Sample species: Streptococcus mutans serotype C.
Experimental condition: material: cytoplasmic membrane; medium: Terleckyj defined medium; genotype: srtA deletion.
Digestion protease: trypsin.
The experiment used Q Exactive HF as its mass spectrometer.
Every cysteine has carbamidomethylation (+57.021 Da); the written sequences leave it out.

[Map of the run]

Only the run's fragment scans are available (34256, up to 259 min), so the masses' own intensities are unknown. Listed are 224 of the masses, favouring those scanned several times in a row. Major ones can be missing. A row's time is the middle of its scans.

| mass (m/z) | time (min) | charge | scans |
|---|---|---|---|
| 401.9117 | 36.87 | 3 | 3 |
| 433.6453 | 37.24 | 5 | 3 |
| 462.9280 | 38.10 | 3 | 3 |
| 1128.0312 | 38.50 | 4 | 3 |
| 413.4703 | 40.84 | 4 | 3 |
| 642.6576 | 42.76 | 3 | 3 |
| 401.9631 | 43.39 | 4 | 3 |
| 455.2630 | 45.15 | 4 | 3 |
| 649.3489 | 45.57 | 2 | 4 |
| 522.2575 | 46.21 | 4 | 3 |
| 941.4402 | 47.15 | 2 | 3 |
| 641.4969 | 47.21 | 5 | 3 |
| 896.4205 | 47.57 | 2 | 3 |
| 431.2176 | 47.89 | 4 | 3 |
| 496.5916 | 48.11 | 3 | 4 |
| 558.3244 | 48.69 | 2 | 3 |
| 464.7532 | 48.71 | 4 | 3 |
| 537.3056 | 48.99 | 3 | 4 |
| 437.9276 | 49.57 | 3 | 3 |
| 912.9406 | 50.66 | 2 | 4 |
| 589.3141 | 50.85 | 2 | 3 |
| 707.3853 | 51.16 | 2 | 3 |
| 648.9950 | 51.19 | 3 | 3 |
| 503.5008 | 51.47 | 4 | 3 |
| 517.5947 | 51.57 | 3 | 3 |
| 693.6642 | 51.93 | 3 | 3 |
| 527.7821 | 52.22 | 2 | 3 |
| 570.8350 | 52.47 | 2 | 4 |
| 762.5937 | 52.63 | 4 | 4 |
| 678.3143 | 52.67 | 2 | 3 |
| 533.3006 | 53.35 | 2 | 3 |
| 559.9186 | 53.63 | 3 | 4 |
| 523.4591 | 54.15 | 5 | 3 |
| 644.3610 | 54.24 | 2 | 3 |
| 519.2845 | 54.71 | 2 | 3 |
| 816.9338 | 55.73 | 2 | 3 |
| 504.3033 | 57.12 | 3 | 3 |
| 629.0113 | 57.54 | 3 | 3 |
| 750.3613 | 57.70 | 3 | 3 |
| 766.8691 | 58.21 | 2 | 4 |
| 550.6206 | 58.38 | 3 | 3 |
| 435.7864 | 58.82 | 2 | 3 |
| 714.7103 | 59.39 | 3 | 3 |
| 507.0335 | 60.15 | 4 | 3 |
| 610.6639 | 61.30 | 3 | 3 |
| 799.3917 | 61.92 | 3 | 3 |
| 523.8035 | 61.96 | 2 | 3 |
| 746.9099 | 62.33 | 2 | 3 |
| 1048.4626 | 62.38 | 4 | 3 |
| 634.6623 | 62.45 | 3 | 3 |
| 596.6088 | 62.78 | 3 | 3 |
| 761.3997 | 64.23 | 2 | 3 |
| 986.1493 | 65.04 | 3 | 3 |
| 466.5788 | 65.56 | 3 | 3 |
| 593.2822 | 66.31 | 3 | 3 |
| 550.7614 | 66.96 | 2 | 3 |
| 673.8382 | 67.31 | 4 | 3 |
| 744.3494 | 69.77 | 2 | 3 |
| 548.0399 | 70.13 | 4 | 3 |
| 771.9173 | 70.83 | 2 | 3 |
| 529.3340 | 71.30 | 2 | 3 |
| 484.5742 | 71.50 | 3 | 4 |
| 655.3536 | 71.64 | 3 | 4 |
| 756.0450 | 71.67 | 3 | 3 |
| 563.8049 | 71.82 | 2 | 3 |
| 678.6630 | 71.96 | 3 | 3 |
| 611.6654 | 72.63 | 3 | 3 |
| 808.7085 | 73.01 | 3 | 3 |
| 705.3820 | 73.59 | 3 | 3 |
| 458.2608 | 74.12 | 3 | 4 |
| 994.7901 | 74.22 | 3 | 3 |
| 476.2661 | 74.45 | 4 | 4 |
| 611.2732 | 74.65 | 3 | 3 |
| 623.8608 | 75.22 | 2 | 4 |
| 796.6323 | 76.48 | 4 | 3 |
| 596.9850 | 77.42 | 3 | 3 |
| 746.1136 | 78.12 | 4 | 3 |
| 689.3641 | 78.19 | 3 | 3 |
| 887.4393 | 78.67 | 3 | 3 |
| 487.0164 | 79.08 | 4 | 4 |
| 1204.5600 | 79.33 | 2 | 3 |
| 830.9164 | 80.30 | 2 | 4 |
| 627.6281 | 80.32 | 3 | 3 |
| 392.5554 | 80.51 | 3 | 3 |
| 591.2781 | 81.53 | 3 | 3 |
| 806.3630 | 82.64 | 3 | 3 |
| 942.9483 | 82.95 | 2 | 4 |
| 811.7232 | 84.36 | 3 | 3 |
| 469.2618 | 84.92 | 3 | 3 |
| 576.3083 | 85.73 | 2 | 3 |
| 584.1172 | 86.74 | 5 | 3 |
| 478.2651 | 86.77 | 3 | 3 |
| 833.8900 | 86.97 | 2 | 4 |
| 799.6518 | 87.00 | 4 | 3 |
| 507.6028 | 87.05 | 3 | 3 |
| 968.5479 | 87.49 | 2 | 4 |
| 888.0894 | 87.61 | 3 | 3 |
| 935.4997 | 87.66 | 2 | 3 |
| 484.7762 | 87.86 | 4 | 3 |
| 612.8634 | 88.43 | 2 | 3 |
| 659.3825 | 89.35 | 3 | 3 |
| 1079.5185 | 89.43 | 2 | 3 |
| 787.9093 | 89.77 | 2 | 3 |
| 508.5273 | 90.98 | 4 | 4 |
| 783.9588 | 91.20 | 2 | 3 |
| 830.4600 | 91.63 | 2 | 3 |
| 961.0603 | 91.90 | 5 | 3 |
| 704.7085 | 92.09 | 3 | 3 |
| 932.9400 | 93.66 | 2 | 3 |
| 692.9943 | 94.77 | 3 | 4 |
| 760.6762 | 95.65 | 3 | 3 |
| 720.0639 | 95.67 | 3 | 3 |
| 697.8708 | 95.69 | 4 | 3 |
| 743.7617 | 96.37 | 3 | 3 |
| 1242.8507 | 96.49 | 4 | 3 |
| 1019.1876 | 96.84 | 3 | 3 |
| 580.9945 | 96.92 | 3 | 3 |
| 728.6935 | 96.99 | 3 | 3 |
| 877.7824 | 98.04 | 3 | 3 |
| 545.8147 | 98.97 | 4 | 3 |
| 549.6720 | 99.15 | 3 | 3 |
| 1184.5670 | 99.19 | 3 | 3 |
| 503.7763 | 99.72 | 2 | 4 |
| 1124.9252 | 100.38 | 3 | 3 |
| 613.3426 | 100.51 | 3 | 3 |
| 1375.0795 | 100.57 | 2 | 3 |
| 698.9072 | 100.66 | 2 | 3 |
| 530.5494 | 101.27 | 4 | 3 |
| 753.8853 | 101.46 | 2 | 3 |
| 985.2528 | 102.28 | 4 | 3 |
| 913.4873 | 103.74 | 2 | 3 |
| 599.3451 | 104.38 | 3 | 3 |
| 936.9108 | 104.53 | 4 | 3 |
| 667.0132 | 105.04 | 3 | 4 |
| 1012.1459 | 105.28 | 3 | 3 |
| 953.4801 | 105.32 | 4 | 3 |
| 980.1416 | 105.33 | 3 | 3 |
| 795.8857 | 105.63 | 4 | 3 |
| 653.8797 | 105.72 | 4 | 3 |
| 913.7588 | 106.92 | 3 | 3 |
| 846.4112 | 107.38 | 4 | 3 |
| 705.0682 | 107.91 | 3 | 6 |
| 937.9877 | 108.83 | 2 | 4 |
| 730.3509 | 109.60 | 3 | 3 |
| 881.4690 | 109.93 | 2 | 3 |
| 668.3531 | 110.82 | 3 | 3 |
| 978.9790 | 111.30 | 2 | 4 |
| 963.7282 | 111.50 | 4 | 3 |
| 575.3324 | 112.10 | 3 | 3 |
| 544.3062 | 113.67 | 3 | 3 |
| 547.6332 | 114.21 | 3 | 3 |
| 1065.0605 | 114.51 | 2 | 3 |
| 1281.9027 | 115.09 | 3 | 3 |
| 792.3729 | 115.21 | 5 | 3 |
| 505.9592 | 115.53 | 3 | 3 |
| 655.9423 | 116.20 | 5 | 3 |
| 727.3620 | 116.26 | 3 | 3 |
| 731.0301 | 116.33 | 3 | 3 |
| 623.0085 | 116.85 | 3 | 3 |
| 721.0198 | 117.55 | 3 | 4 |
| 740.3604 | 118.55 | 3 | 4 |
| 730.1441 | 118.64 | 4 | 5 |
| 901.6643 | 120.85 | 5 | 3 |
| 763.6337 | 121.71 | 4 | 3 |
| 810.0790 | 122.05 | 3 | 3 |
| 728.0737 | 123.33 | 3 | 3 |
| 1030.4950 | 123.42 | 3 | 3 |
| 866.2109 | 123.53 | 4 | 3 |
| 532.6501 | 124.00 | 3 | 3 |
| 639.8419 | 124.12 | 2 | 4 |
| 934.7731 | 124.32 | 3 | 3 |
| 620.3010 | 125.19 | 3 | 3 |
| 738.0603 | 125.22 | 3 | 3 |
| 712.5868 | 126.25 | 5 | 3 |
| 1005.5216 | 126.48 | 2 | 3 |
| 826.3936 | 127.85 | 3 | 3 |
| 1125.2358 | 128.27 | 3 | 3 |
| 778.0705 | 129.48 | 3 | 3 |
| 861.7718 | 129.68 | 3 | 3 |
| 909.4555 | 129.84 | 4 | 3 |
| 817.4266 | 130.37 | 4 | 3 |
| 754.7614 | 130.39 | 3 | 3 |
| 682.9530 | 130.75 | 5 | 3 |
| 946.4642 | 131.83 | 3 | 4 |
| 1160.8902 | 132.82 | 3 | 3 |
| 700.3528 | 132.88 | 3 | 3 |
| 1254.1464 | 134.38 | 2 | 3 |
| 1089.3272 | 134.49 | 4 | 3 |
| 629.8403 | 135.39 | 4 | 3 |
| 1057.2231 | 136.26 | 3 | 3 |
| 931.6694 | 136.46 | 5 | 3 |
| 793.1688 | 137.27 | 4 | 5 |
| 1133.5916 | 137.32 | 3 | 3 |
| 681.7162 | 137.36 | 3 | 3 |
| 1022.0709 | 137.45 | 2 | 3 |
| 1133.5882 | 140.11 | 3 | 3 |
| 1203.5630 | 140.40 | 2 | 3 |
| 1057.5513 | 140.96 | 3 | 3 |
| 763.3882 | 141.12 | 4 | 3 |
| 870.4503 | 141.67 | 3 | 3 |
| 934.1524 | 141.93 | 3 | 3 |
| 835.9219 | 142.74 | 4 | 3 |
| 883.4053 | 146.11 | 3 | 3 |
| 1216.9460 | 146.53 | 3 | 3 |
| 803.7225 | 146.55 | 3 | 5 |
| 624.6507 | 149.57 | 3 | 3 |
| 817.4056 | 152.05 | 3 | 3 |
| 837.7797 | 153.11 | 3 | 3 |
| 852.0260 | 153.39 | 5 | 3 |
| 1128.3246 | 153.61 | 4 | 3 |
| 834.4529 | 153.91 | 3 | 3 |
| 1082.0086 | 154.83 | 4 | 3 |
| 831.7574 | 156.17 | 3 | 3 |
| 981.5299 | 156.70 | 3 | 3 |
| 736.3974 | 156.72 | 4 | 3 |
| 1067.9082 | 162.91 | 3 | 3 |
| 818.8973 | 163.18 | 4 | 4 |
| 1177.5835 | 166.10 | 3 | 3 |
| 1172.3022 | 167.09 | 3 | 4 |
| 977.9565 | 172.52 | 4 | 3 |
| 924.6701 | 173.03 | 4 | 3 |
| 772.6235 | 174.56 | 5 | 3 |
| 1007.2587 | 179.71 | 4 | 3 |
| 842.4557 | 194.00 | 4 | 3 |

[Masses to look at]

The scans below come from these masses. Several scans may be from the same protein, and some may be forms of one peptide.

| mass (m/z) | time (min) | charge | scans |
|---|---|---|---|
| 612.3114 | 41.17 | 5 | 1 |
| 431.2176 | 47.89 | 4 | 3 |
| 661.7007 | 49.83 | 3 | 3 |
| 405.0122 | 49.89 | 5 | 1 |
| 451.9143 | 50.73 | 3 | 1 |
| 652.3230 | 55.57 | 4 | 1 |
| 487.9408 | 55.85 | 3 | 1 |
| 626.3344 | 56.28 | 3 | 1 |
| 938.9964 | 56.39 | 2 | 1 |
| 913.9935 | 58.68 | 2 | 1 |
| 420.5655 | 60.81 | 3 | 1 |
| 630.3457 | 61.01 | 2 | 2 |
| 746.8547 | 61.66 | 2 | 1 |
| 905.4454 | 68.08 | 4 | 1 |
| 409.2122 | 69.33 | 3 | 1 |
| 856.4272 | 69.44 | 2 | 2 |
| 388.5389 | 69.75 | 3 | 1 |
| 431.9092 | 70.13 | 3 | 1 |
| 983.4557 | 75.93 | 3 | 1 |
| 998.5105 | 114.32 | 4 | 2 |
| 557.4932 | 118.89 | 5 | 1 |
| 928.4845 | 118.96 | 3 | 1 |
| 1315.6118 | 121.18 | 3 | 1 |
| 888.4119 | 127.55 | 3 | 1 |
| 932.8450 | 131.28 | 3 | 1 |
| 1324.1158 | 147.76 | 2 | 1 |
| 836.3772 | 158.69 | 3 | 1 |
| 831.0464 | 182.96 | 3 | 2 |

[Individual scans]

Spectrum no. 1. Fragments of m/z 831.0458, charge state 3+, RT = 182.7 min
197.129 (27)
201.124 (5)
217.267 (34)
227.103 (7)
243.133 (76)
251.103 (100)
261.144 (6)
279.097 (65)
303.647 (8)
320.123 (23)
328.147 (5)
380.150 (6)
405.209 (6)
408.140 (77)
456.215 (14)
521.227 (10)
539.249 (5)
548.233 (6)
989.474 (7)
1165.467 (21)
Sequence: DYELPETQTGFSMADLFGDIEL [tentative, 60%]
Fragment annotation:
227.10  int. PE
243.13  y2-H2O
251.10  a2
261.14  y2
279.10  b2
320.12  int. FGD
380.15  a3
408.14  b3
521.23  b4

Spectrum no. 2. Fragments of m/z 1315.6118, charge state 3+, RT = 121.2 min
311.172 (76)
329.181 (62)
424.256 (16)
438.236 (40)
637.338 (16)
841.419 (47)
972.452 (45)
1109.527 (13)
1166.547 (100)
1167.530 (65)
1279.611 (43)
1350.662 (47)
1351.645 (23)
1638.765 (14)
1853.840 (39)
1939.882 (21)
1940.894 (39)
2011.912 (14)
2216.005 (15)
Sequence: IQSITDYSSAIDYDGTGFASGGTTWAIGHMGFAQGFSK [good, 90%]
Fragment annotation:
311.17  b3-H2O
329.18  b3
424.26  b4-H2O
438.24  y4
637.34  y6
841.42  y8
972.45  y9
1109.53  y10
1166.55  y11
1279.61  y12
1350.66  y13
1939.88  y19
1940.89  y19+i

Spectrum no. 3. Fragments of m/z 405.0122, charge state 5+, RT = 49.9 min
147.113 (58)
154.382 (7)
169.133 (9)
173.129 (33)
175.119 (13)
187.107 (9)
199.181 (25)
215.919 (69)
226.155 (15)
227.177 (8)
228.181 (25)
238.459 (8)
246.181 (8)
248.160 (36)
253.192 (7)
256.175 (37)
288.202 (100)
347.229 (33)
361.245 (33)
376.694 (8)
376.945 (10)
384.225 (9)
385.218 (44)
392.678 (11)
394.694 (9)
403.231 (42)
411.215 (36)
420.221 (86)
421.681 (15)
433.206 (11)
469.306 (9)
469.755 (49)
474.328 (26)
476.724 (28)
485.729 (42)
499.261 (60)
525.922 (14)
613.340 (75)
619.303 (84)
Sequence: RVENPKDVLSVGQDVTVK with a calcium ion in place of two protons (+37.947 Da); the site is not settled [good, 90%]
Fragment annotation:
147.11  y1
187.11  int. SV
226.16  int. PK
228.18  a2
246.18  y2
256.18  b2
347.23  y3
385.22  b3
392.68  y7²⁺
411.22  b7-H2O²⁺
420.22  b7²⁺
433.21  y8-H2O²⁺
469.76  b8²⁺
476.72  y9-H2O²⁺
485.73  y9²⁺
499.26  b4
525.92  b14³⁺

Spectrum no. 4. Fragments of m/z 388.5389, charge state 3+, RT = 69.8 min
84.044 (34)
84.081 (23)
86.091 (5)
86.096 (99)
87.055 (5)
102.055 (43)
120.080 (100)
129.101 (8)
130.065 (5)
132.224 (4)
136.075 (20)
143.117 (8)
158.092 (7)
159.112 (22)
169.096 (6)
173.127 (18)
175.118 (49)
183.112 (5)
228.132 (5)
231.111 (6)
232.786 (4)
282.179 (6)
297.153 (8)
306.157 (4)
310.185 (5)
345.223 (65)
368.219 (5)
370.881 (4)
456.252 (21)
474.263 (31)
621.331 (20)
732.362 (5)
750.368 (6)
Sequence: GGLSVEFEGLR [firm, 99%]
Fragment annotation:
84.04  immonium E-H2O
86.10  immonium L/I
87.06  a2
102.06  immonium E
120.08  immonium F
158.09  y1-NH3
175.12  y1
228.13  b3
297.15  b4-H2O
345.22  y3
456.25  y4-H2O
474.26  y4
621.33  y5
732.36  y6-H2O
750.37  y6

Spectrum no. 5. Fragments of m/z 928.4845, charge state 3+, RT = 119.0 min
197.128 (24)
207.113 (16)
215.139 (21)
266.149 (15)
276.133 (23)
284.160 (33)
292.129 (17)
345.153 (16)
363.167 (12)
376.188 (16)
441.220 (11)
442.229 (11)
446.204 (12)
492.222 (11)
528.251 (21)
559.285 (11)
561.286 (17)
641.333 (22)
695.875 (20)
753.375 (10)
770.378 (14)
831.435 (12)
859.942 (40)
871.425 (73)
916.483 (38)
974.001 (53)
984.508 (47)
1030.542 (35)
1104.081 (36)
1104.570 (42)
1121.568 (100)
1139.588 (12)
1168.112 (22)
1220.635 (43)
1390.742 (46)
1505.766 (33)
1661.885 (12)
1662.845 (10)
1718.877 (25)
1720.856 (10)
Sequence: LTSFGAFIDLGGVDGLVHITELSHER [firm, 99%]
Fragment annotation:
197.13  b2-H2O
215.14  b2
276.13  int. FGA
284.16  b3-H2O
292.13  int. SFG
363.17  int. SFGA
376.19  int. FID
441.22  y3
528.25  y4
559.29  b6-H2O
561.29  y9²⁺
641.33  y5
695.88  y12²⁺
770.38  y6
831.44  y15²⁺
859.94  y16²⁺
871.43  y7
916.48  y17²⁺
974.00  y18²⁺
984.51  y8
1030.54  y19²⁺
1104.08  y20²⁺
1104.57  b11-H2O
1121.57  y9
1139.59  y21²⁺
1168.11  y22²⁺
1220.64  y10
1390.74  y12
1505.77  y13
1718.88  y16

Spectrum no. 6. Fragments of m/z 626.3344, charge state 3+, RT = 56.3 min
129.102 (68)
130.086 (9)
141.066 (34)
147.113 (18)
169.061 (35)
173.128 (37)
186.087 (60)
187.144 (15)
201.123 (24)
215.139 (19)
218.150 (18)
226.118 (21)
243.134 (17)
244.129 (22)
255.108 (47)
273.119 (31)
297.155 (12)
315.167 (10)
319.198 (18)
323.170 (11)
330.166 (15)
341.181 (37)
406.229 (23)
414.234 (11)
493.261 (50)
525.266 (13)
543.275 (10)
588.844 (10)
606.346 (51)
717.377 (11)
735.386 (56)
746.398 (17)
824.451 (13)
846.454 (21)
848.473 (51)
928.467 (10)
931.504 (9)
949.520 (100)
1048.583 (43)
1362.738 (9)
Sequence: ANSLEADKVTLELSSTAK [firm, 99%]
Fragment annotation:
129.10  y1-H2O
130.09  y1-NH3
147.11  y1
169.06  b2-NH3
186.09  b2
187.14  int. TL-CO
201.12  y2-NH3
215.14  int. TL
218.15  y2
243.13  int. LE
244.13  int. DK
255.11  b3-H2O
273.12  b3
297.16  int. NSL-H2O
315.17  int. NSL
319.20  y3
330.17  int. SLE
406.23  y4
414.23  int. ADKV
493.26  y5
588.84  y11²⁺
606.35  y6
717.38  y7-H2O
735.39  y7
746.40  y14²⁺
846.45  y16²⁺
848.47  y8
928.47  b9
931.50  y9-H2O
949.52  y9
1048.58  y10
1362.74  y13

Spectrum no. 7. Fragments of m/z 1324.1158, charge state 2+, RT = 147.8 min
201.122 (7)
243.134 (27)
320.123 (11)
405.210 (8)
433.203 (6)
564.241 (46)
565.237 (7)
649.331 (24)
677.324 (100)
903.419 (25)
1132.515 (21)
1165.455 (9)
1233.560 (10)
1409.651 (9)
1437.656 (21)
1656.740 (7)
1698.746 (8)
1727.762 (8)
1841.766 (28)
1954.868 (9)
Sequence: RDYELPETQTGFSMADLFGDIEL [good, 90%]
Fragment annotation:
243.13  y2-H2O
320.12  int. FGD
433.20  int. DLFG
564.24  b4
677.32  b5
903.42  b7
1132.52  b9
1233.56  b10
1409.65  a12
1437.66  b12
1727.76  y16-NH3
1841.77  b16
1954.87  b17

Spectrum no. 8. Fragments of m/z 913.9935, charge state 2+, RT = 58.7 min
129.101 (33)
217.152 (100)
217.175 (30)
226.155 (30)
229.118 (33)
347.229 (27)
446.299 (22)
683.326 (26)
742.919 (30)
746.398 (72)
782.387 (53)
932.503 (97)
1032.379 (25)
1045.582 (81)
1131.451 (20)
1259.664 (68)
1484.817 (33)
Sequence: VENPKDVLSVGQDVTVK [firm, 99%]
Fragment annotation:
129.10  y1-H2O
226.16  int. PK
229.12  b2
347.23  y3
446.30  y4
683.33  b6
742.92  y14²⁺
746.40  y7
932.50  y9
1045.58  y10
1259.66  y12
1484.82  y14

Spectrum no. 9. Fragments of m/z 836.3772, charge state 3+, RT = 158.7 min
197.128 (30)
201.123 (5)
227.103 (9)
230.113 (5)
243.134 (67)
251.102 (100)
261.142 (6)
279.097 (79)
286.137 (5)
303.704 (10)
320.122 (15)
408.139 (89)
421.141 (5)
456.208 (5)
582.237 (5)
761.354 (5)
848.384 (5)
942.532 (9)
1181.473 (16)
Sequence: DYELPETQTGFSM[+15.9949]ADLFGDIEL [tentative, 60%]
Fragment annotation:
227.10  int. PE
230.11  int. TQ
243.13  y2-H2O
251.10  a2
261.14  y2
279.10  b2
320.12  int. FGD
408.14  b3
421.14  int. SM[+15.9949]AD
456.21  int. PETQ
848.38  b7

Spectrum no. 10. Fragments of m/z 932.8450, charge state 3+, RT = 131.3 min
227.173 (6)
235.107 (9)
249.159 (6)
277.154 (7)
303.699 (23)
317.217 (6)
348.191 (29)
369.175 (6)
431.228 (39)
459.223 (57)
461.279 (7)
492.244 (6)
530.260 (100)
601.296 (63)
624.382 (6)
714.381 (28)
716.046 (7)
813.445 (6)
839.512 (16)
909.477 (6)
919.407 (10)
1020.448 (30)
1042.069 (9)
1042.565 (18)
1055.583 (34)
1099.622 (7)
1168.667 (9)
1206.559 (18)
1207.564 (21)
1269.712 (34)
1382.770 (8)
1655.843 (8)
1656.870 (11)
Sequence: [-17.0265]-QAYIAAIVSGLAGDTITITDSKGHIVAK [good, 90%]
Fragment annotation:
235.11  int. AY
249.16  int. YI-CO
277.15  int. YI
317.22  y3
348.19  int. AYI
431.23  a4
459.22  b4
530.26  b5
601.30  b6
624.38  y6
714.38  b7
813.45  b8
839.51  y8
1042.07  y21²⁺
1042.57  y21²⁺+i
1055.58  y10
1168.67  y11
1269.71  y12

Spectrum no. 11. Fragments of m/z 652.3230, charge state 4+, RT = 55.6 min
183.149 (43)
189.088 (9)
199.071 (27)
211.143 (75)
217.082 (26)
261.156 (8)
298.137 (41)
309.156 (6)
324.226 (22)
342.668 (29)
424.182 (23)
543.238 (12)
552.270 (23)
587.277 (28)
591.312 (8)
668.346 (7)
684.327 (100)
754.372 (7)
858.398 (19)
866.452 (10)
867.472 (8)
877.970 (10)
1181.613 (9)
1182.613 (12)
Sequence: DTVPLLPNGHHPAFPGNGTPPNDKN [tentative, 60%]
Fragment annotation:
183.15  int. PL-CO
189.09  a2
199.07  b2-H2O
211.14  int. PL
217.08  b2
261.16  y2
298.14  b3-H2O
309.16  int. PPN
324.23  int. PLL
342.67  y6²⁺
424.18  int. PPND
543.24  int. PNGHH
587.28  y5
591.31  b11²⁺
684.33  y6
1181.61  b11
1182.61  b11+i

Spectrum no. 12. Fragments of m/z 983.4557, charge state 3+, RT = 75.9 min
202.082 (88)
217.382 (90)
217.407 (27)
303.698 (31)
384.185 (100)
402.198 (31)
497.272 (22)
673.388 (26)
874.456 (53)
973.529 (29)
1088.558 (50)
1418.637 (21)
Sequence: SNVTISAEDDGIQAEDNTDVNSGDIQIK [tentative, 60%]
Fragment annotation:
202.08  b2
384.19  b4-H2O
402.20  b4
497.27  b5-H2O
673.39  y6
874.46  y8
973.53  y9
1088.56  y10

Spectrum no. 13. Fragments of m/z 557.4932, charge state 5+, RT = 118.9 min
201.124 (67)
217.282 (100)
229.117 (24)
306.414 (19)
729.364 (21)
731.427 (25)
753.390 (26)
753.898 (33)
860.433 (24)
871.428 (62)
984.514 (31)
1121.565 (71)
Same neutral mass as scan 5, at another charge and at about the same time. The peaks in common include that scan's y7, y8 and y9.
Sequence: LTSFGAFIDLGGVDGLVHITELSHER [tentative, 60%]
Fragment annotation:
753.39  y13²⁺
753.90  y13²⁺+i
871.43  y7
984.51  y8
1121.57  y9

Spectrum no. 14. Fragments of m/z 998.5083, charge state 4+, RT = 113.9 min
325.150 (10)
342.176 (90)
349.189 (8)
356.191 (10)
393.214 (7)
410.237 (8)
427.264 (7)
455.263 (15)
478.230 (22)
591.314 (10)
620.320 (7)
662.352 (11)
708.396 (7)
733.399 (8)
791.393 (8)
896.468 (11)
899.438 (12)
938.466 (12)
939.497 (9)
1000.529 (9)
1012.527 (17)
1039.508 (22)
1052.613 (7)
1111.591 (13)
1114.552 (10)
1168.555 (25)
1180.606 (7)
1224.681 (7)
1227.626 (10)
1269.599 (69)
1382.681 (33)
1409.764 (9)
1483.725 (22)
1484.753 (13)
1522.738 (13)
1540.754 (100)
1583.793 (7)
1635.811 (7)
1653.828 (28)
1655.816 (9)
Sequence: KDIENEVAIVISGANISGIGKDDGVDSNGNLYITDGSLK [tentative, 60%]
Fragment annotation:
620.32  y6
733.40  y7
896.47  y8
899.44  b8
1012.53  b9
1111.59  b10
1180.61  y11
1224.68  b11
1635.81  y16-NH3

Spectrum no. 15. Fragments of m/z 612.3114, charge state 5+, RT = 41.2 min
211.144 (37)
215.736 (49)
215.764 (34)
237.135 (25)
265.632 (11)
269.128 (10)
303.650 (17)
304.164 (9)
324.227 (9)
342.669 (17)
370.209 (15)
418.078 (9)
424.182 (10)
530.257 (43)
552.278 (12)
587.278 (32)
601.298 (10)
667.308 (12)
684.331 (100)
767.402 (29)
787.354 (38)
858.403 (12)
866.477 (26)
Sequence: HVSKDTVPLLPNGHHPAFPGNGTPPNDKN [tentative, 60%]
Fragment annotation:
237.14  b2
324.23  int. PLL
342.67  y6²⁺
424.18  int. PPND
552.28  int. PPNDK
587.28  y5
667.31  y6-NH3
684.33  y6
767.40  b7

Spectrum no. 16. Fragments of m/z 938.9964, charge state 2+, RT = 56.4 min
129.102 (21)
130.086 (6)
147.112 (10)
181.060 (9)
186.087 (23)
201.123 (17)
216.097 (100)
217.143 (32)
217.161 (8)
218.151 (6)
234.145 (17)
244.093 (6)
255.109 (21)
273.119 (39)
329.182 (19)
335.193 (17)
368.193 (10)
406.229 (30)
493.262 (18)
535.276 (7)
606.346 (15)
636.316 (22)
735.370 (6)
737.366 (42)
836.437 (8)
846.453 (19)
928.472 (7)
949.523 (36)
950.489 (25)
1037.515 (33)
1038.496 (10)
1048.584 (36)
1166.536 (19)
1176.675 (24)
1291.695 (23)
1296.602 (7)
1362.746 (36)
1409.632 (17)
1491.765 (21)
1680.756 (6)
Same neutral mass as scan 6, at another charge and at about the same time. Shared peaks include scan 6's y2, y4, y5, y6, y9, y10, y13 and y16²⁺.
Sequence: ANSLEADKVTLELSSTAK [firm, 98%]
Fragment annotation:
129.10  y1-H2O
130.09  y1-NH3
147.11  y1
186.09  b2
201.12  y2-NH3
218.15  y2
255.11  b3-H2O
273.12  b3
368.19  b4-H2O
406.23  y4
493.26  y5
606.35  y6
636.32  b12²⁺
846.45  y16²⁺
928.47  b9
949.52  y9
1048.58  y10
1176.68  y11
1291.70  y12
1362.75  y13
1491.77  y14

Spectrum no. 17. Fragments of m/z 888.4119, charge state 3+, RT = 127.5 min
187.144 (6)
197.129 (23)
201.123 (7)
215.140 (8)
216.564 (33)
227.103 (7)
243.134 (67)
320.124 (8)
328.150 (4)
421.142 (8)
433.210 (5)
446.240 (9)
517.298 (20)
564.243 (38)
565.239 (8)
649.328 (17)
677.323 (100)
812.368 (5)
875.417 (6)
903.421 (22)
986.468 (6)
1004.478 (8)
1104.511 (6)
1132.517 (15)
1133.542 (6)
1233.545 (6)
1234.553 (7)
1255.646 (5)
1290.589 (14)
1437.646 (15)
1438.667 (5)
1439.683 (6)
Compared with scan 7, the neutral mass is about 16.00 Da heavier. Shared peaks include scan 7's b4, b5, b7, b9 and b12.
Sequence: RDYELPETQTGFSM[+15.9949]ADLFGDIEL [good, 90%]
Fragment annotation:
227.10  int. PE
243.13  y2-H2O
320.12  int. FGD
328.15  int. PET
433.21  int. DLFG
564.24  b4
649.33  a5
677.32  b5
903.42  b7
986.47  b8-H2O
1004.48  b8
1132.52  b9
1290.59  b11
1437.65  b12

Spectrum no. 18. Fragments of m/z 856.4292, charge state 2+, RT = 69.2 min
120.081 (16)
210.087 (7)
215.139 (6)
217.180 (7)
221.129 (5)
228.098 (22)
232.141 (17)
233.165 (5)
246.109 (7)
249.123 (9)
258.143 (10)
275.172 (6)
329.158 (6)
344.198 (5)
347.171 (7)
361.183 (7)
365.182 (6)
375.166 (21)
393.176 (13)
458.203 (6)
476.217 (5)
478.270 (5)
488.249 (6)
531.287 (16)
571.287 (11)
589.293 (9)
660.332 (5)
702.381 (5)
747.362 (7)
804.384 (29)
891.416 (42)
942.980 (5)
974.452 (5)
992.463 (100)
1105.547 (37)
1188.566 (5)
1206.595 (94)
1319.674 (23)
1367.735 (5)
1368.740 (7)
Sequence: GSTFITITSGSEGIEGR [firm, 99%]
Fragment annotation:
120.08  immonium F
215.14  int. IT
221.13  int. TF-CO
228.10  b3-H2O
232.14  y2
246.11  b3
249.12  int. TF
361.18  y3
365.18  a4
375.17  b4-H2O
393.18  b4
488.25  b5-H2O
531.29  y5
589.29  b6-H2O
660.33  y6
702.38  b7-H2O
747.36  y7
804.38  y8
891.42  y9
974.45  y10-H2O
992.46  y10
1105.55  y11
1206.60  y12
1319.67  y13

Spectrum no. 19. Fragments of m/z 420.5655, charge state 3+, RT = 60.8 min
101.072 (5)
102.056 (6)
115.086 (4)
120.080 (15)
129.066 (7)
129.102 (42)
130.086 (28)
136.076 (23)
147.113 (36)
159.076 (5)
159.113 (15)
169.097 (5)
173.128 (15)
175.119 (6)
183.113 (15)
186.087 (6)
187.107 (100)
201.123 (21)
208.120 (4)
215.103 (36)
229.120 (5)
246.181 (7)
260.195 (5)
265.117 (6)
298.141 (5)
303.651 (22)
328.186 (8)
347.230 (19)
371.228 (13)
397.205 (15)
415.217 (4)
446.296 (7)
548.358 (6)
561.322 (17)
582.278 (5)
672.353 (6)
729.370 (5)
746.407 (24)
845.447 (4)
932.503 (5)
Against scan 8, this peptide measures about 567.30 Da lighter. Recurring here: that scan's y3, y4, y7 and y9.
Sequence: DVLSVGQDVTVK [firm, 99%]
Fragment annotation:
101.07  immonium Q
129.10  y1-H2O
130.09  y1-NH3
147.11  y1
173.13  int. LS-CO
183.11  int. LS-H2O
186.09  int. GQ
187.11  a2
201.12  int. LS
215.10  b2
246.18  y2
328.19  b3
347.23  y3
397.21  b4-H2O
415.22  b4
446.30  y4
561.32  y5
672.35  y6-NH3
729.37  y7-NH3
746.41  y7
932.50  y9

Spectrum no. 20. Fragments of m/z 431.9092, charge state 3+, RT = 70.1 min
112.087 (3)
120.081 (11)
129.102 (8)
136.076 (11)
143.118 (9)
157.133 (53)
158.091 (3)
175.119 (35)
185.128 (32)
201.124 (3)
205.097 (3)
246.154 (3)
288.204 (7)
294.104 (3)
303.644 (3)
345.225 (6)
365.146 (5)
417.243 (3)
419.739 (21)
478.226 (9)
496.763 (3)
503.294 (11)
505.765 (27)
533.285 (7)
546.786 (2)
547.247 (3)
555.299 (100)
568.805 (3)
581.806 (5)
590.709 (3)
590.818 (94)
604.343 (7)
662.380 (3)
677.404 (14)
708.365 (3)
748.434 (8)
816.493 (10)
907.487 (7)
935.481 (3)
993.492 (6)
Sequence: LAVGDIVTGTVAR with a sodium ion in place of a proton (+21.982 Da) (unlocalised) [good, 90%]
Fragment annotation:
112.09  immonium R-NH3
157.13  a2
158.09  y1-NH3
175.12  y1
185.13  b2
201.12  int. VT
246.15  y2
294.10  int. VGD[+21.9819]
345.23  y3
478.23  b5
496.76  y10-H2O²⁺
503.29  y5
505.77  y10²⁺
546.79  y11-NH3²⁺
555.30  y11²⁺
581.81  y12-H2O²⁺
590.82  y12²⁺
604.34  y6
816.49  y8
993.49  y10-NH3

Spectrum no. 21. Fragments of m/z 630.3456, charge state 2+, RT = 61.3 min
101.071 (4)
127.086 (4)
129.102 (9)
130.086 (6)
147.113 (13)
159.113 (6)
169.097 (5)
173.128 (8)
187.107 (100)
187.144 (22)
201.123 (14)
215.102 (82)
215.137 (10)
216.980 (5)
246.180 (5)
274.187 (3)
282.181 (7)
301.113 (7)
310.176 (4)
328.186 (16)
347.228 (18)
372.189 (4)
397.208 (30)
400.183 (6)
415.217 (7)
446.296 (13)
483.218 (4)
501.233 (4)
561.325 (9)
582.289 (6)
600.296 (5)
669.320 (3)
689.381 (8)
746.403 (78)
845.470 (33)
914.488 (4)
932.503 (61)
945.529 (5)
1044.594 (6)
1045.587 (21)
The same neutral mass as scan 19, at another charge and at about the same time. The peaks in common include that scan's b4, y1, y2, y3, y4, y5, y7 and y9.
Sequence: DVLSVGQDVTVK [firm, 99%]
Fragment annotation:
101.07  immonium Q
129.10  y1-H2O
130.09  y1-NH3
147.11  y1
173.13  int. LS-CO
187.11  a2
201.12  int. LS
215.10  b2
246.18  y2
301.11  int. GQD
310.18  b3-H2O
328.19  b3
347.23  y3
372.19  int. SVGQ
397.21  b4-H2O
400.18  int. VGQD
415.22  b4
446.30  y4
561.33  y5
689.38  y6
746.40  y7
845.47  y8
914.49  y9-H2O
932.50  y9
1045.59  y10

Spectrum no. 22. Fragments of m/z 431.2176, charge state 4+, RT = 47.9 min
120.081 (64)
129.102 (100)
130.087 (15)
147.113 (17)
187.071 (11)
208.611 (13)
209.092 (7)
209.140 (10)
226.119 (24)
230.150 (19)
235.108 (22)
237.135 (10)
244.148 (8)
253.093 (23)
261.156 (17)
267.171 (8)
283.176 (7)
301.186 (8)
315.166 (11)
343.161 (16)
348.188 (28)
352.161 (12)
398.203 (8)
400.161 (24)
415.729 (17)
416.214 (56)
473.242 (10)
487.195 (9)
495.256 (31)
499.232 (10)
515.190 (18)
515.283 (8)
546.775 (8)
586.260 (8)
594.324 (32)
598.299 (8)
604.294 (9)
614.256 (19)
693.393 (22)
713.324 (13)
Sequence: TKADVDFDHVVFSNK [firm, 99%]
Fragment annotation:
120.08  immonium F
129.10  y1-H2O
130.09  y1-NH3
147.11  y1
187.07  int. AD
208.61  b4²⁺
209.14  int. HV-CO
230.15  b2
235.11  int. FS
237.14  int. HV
253.09  int. DH
261.16  y2
283.18  b3-H2O
301.19  b3
315.17  int. KAD
348.19  y3
352.16  int. DHV
398.20  b4-H2O
400.16  int. FDH
415.73  y7²⁺
416.21  b4
473.24  y8²⁺
495.26  y4
499.23  int. FDHV
515.19  int. DFDH
515.28  b5
546.78  y9²⁺
594.32  y5
604.29  y10²⁺
693.39  y6

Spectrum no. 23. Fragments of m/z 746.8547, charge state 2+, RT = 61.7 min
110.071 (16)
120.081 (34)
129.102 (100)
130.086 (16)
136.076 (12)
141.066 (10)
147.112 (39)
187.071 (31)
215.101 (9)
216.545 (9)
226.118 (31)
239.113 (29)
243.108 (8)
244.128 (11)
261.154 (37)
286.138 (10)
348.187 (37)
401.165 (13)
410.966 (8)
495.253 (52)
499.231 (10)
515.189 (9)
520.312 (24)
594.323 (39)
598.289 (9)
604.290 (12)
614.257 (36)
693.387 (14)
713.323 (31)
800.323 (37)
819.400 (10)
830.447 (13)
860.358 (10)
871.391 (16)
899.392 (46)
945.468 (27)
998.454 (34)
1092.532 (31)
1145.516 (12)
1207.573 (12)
Against scan 22, this peptide measures about 229.15 Da lighter. Shared peaks include that scan's y1, y2, y3, y4, y5, y6 and y10²⁺. Shifted by that mass: scan 22's b4 to 187.07 (b2 here), b5 to 286.14 (b3 here).
Sequence: ADVDFDHVVFSNK [firm, 99%]
Fragment annotation:
110.07  immonium H
120.08  immonium F
129.10  y1-H2O
130.09  y1-NH3
147.11  y1
187.07  b2
215.10  int. DV
244.13  y2-NH3
261.15  y2
286.14  b3
348.19  y3
401.17  b4
495.25  y4
499.23  int. FDHV
515.19  int. DFDH
594.32  y5
604.29  y10²⁺
693.39  y6
800.32  b7
830.45  y7
871.39  a8
899.39  b8
945.47  y8
998.45  b9
1092.53  y9
1145.52  b10
1207.57  y10

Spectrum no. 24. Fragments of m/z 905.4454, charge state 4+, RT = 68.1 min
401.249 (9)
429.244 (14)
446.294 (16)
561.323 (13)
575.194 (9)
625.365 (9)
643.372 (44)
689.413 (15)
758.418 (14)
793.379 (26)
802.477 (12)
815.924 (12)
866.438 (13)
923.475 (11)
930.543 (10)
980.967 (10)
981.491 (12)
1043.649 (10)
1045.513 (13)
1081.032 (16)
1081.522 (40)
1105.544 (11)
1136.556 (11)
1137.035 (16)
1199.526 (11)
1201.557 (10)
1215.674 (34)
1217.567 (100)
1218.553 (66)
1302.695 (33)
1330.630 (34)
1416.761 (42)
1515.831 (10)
Sequence: KSNVTISAEDDGIQAEDNTDVNSGDIQIKDSIVK [good, 90%]
Fragment annotation:
401.25  a4
429.24  b4
446.29  y4
561.32  y5
625.37  b6-H2O
643.37  b6
689.41  y6
758.42  y14²⁺
815.92  y15²⁺
923.48  y17²⁺
930.54  y8
1043.65  y9
1045.51  b10
1081.03  y20²⁺
1136.56  y21-NH3²⁺
1199.53  b12-H2O
1215.67  y11
1217.57  b12
1330.63  b13
1416.76  y13
1515.83  y14

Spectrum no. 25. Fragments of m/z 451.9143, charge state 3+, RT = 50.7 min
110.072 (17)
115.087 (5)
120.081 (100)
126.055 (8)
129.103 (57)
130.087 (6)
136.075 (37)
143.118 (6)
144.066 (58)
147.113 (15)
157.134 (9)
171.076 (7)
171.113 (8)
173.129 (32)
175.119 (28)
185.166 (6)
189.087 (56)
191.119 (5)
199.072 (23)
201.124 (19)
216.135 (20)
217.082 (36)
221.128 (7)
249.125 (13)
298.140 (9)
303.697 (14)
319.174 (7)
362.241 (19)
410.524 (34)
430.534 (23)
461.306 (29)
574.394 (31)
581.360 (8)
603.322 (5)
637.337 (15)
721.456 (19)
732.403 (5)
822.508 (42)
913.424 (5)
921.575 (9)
Sequence: DTDTVTFLVSKK [firm, 99%]
Fragment annotation:
120.08  immonium F
129.10  y1-H2O
130.09  y1-NH3
147.11  y1
173.13  int. TV-CO
189.09  a2
199.07  b2-H2O
201.12  int. TV
216.14  int. SK
217.08  b2
221.13  int. TF-CO
249.13  int. TF
362.24  y3
461.31  y4
574.39  y5
721.46  y6
822.51  y7
921.58  y8

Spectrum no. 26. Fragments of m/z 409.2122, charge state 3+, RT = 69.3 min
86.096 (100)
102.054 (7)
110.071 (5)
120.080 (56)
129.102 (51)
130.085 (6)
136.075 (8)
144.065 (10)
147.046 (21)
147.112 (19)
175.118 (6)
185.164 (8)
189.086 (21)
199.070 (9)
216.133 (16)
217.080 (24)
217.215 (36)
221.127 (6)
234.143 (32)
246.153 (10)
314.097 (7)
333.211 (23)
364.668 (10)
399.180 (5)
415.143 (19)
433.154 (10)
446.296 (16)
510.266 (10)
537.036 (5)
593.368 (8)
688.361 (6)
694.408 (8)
Relative to scan 25, the neutral mass is about 128.11 Da lighter. Shared peaks include that scan's b2 and y1. Shifted by that mass: that scan's y5 to 446.30 (y4 here), y7 to 694.41 (y6 here).
Sequence: DTDTVTFLVSK [good, 90%]
Fragment annotation:
86.10  immonium L/I
120.08  immonium F
129.10  y1-H2O
130.09  y1-NH3
147.11  y1
189.09  a2
199.07  b2-H2O
216.13  y2-H2O
217.08  b2
234.14  y2
314.10  b3-H2O
333.21  y3
415.14  b4-H2O
433.15  b4
446.30  y4
593.37  y5
694.41  y6

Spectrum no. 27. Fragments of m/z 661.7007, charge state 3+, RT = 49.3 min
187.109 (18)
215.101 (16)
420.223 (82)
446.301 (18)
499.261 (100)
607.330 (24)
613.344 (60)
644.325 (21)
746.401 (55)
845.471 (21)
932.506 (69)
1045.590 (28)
Relative to scan 8, this peptide measures about 156.11 Da heavier. Shared peaks include scan 8's y4, y7, y9 and y10.
Sequence: RVENPKDVLSVGQDVTVK [good, 90%]
Fragment annotation:
187.11  int. SV
215.10  int. DV
420.22  b7²⁺
446.30  y4
499.26  b4
746.40  y7
845.47  y8
932.51  y9
1045.59  y10

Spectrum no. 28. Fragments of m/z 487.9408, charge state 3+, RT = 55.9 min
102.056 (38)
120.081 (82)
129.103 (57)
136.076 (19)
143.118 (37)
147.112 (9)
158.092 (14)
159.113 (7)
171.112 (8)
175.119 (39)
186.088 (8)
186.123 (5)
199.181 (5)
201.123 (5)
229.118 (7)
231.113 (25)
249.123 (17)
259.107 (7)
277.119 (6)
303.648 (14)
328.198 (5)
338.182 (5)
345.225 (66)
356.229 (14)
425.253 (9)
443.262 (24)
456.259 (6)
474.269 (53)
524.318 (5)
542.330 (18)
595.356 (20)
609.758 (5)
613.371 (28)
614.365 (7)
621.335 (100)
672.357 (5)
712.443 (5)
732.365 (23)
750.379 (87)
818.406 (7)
Relative to scan 4, the neutral mass is about 298.21 Da heavier. The peaks in common include that scan's y1, y3, y4, y5 and y6.
Sequence: AVKGGLSVEFEGLR [firm, 99%]
Fragment annotation:
102.06  immonium E
120.08  immonium F
143.12  a2
158.09  y1-NH3
171.11  b2
175.12  y1
186.12  int. KG
201.12  int. LS
229.12  int. VE
249.12  int. EF-CO
259.11  int. EF-H2O
277.12  int. EF
328.20  y3-NH3
345.23  y3
356.23  b4
456.26  y4-H2O
474.27  y4
595.36  b7-H2O
613.37  b7
621.34  y5
712.44  b8
732.37  y6-H2O
750.38  y6

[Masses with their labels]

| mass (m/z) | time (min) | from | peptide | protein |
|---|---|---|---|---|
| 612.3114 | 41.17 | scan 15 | HVSKDTVPLLPNGHHPAFPGNGTPPNDKN (uncertain) | Carbohydrate-binding domain-containing protein (Q8DWI5), if the peptide is right |
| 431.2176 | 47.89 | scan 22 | TKADVDFDHVVFSNK | Carbohydrate-binding domain-containing protein (Q8DWI5) |
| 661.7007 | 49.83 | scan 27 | RVENPKDVLSVGQDVTVK | rpsA |
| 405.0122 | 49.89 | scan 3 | RVENPKDVLSVGQDVTVK and a calcium ion in place of two protons (+37.947 Da), position not fixed by the fragments | rpsA |
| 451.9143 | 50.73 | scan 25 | DTDTVTFLVSKK | rpsA |
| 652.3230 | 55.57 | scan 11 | DTVPLLPNGHHPAFPGNGTPPNDKN (uncertain) | Carbohydrate-binding domain-containing protein (Q8DWI5), if the peptide is right |
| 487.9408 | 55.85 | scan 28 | AVKGGLSVEFEGLR | rpsA |
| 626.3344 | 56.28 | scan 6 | ANSLEADKVTLELSSTAK | Carbohydrate-binding domain-containing protein (Q8DWI5) |
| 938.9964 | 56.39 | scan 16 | ANSLEADKVTLELSSTAK | Carbohydrate-binding domain-containing protein (Q8DWI5) |
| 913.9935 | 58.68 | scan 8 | VENPKDVLSVGQDVTVK | rpsA |
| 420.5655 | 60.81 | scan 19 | DVLSVGQDVTVK | rpsA |
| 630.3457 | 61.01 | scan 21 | DVLSVGQDVTVK | rpsA |
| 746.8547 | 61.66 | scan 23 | ADVDFDHVVFSNK | Carbohydrate-binding domain-containing protein (Q8DWI5) |
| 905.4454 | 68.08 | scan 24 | KSNVTISAEDDGIQAEDNTDVNSGDIQIKDSIVK | Carbohydrate-binding domain-containing protein (Q8DWI5) |
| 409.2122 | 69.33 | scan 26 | DTDTVTFLVSK | rpsA |
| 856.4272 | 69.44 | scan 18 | GSTFITITSGSEGIEGR | Carbohydrate-binding domain-containing protein (Q8DWI5) |
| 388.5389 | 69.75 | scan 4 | GGLSVEFEGLR | rpsA |
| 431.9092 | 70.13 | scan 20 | LAVGDIVTGTVAR with a sodium ion in place of a proton (+21.982 Da) (unlocalised) | rpsA |
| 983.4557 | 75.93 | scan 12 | SNVTISAEDDGIQAEDNTDVNSGDIQIK (uncertain) | Carbohydrate-binding domain-containing protein (Q8DWI5), if the peptide is right |
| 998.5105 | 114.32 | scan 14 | KDIENEVAIVISGANISGIGKDDGVDSNGNLYITDGSLK (uncertain) | Carbohydrate-binding domain-containing protein (Q8DWI5), if the peptide is right |
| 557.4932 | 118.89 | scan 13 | LTSFGAFIDLGGVDGLVHITELSHER (uncertain) | rpsA, if the peptide is right |
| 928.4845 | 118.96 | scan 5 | LTSFGAFIDLGGVDGLVHITELSHER | rpsA |
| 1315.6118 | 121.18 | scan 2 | IQSITDYSSAIDYDGTGFASGGTTWAIGHMGFAQGFSK | Carbohydrate-binding domain-containing protein (Q8DWI5) |
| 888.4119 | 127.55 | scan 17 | RDYELPETQTGFSM[+15.9949]ADLFGDIEL | rpsA |
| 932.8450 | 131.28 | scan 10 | [-17.0265]-QAYIAAIVSGLAGDTITITDSKGHIVAK | Carbohydrate-binding domain-containing protein (Q8DWI5) |
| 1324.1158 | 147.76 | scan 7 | RDYELPETQTGFSMADLFGDIEL | rpsA |
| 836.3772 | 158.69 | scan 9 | DYELPETQTGFSM[+15.9949]ADLFGDIEL (uncertain) | rpsA, if the peptide is right |
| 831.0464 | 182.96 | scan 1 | DYELPETQTGFSMADLFGDIEL (uncertain) | rpsA, if the peptide is right |

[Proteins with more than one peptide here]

- Scans 2, 6, 10, 16, 18, 22, 23 and 24: 7 peptides of Carbohydrate-binding domain-containing protein (SMU_63c, Q8DWI5). These scans cover residues 293-310, 323-356, 374-390, 468-505 and 509-551 of its 613 residues. Scans 11, 12, 14 and 15 may belong here too.
- Scans 3, 4, 5, 7, 8, 17, 19, 20, 21, 25, 26, 27 and 28: 10 peptides of 30S ribosomal protein S1 (rpsA, A0AAX1K3H4). These scans cover residues 80-91, 117-130, 191-229, 315-332 and 377-399 of its 399 residues. Scans 1, 9 and 13 may belong here too.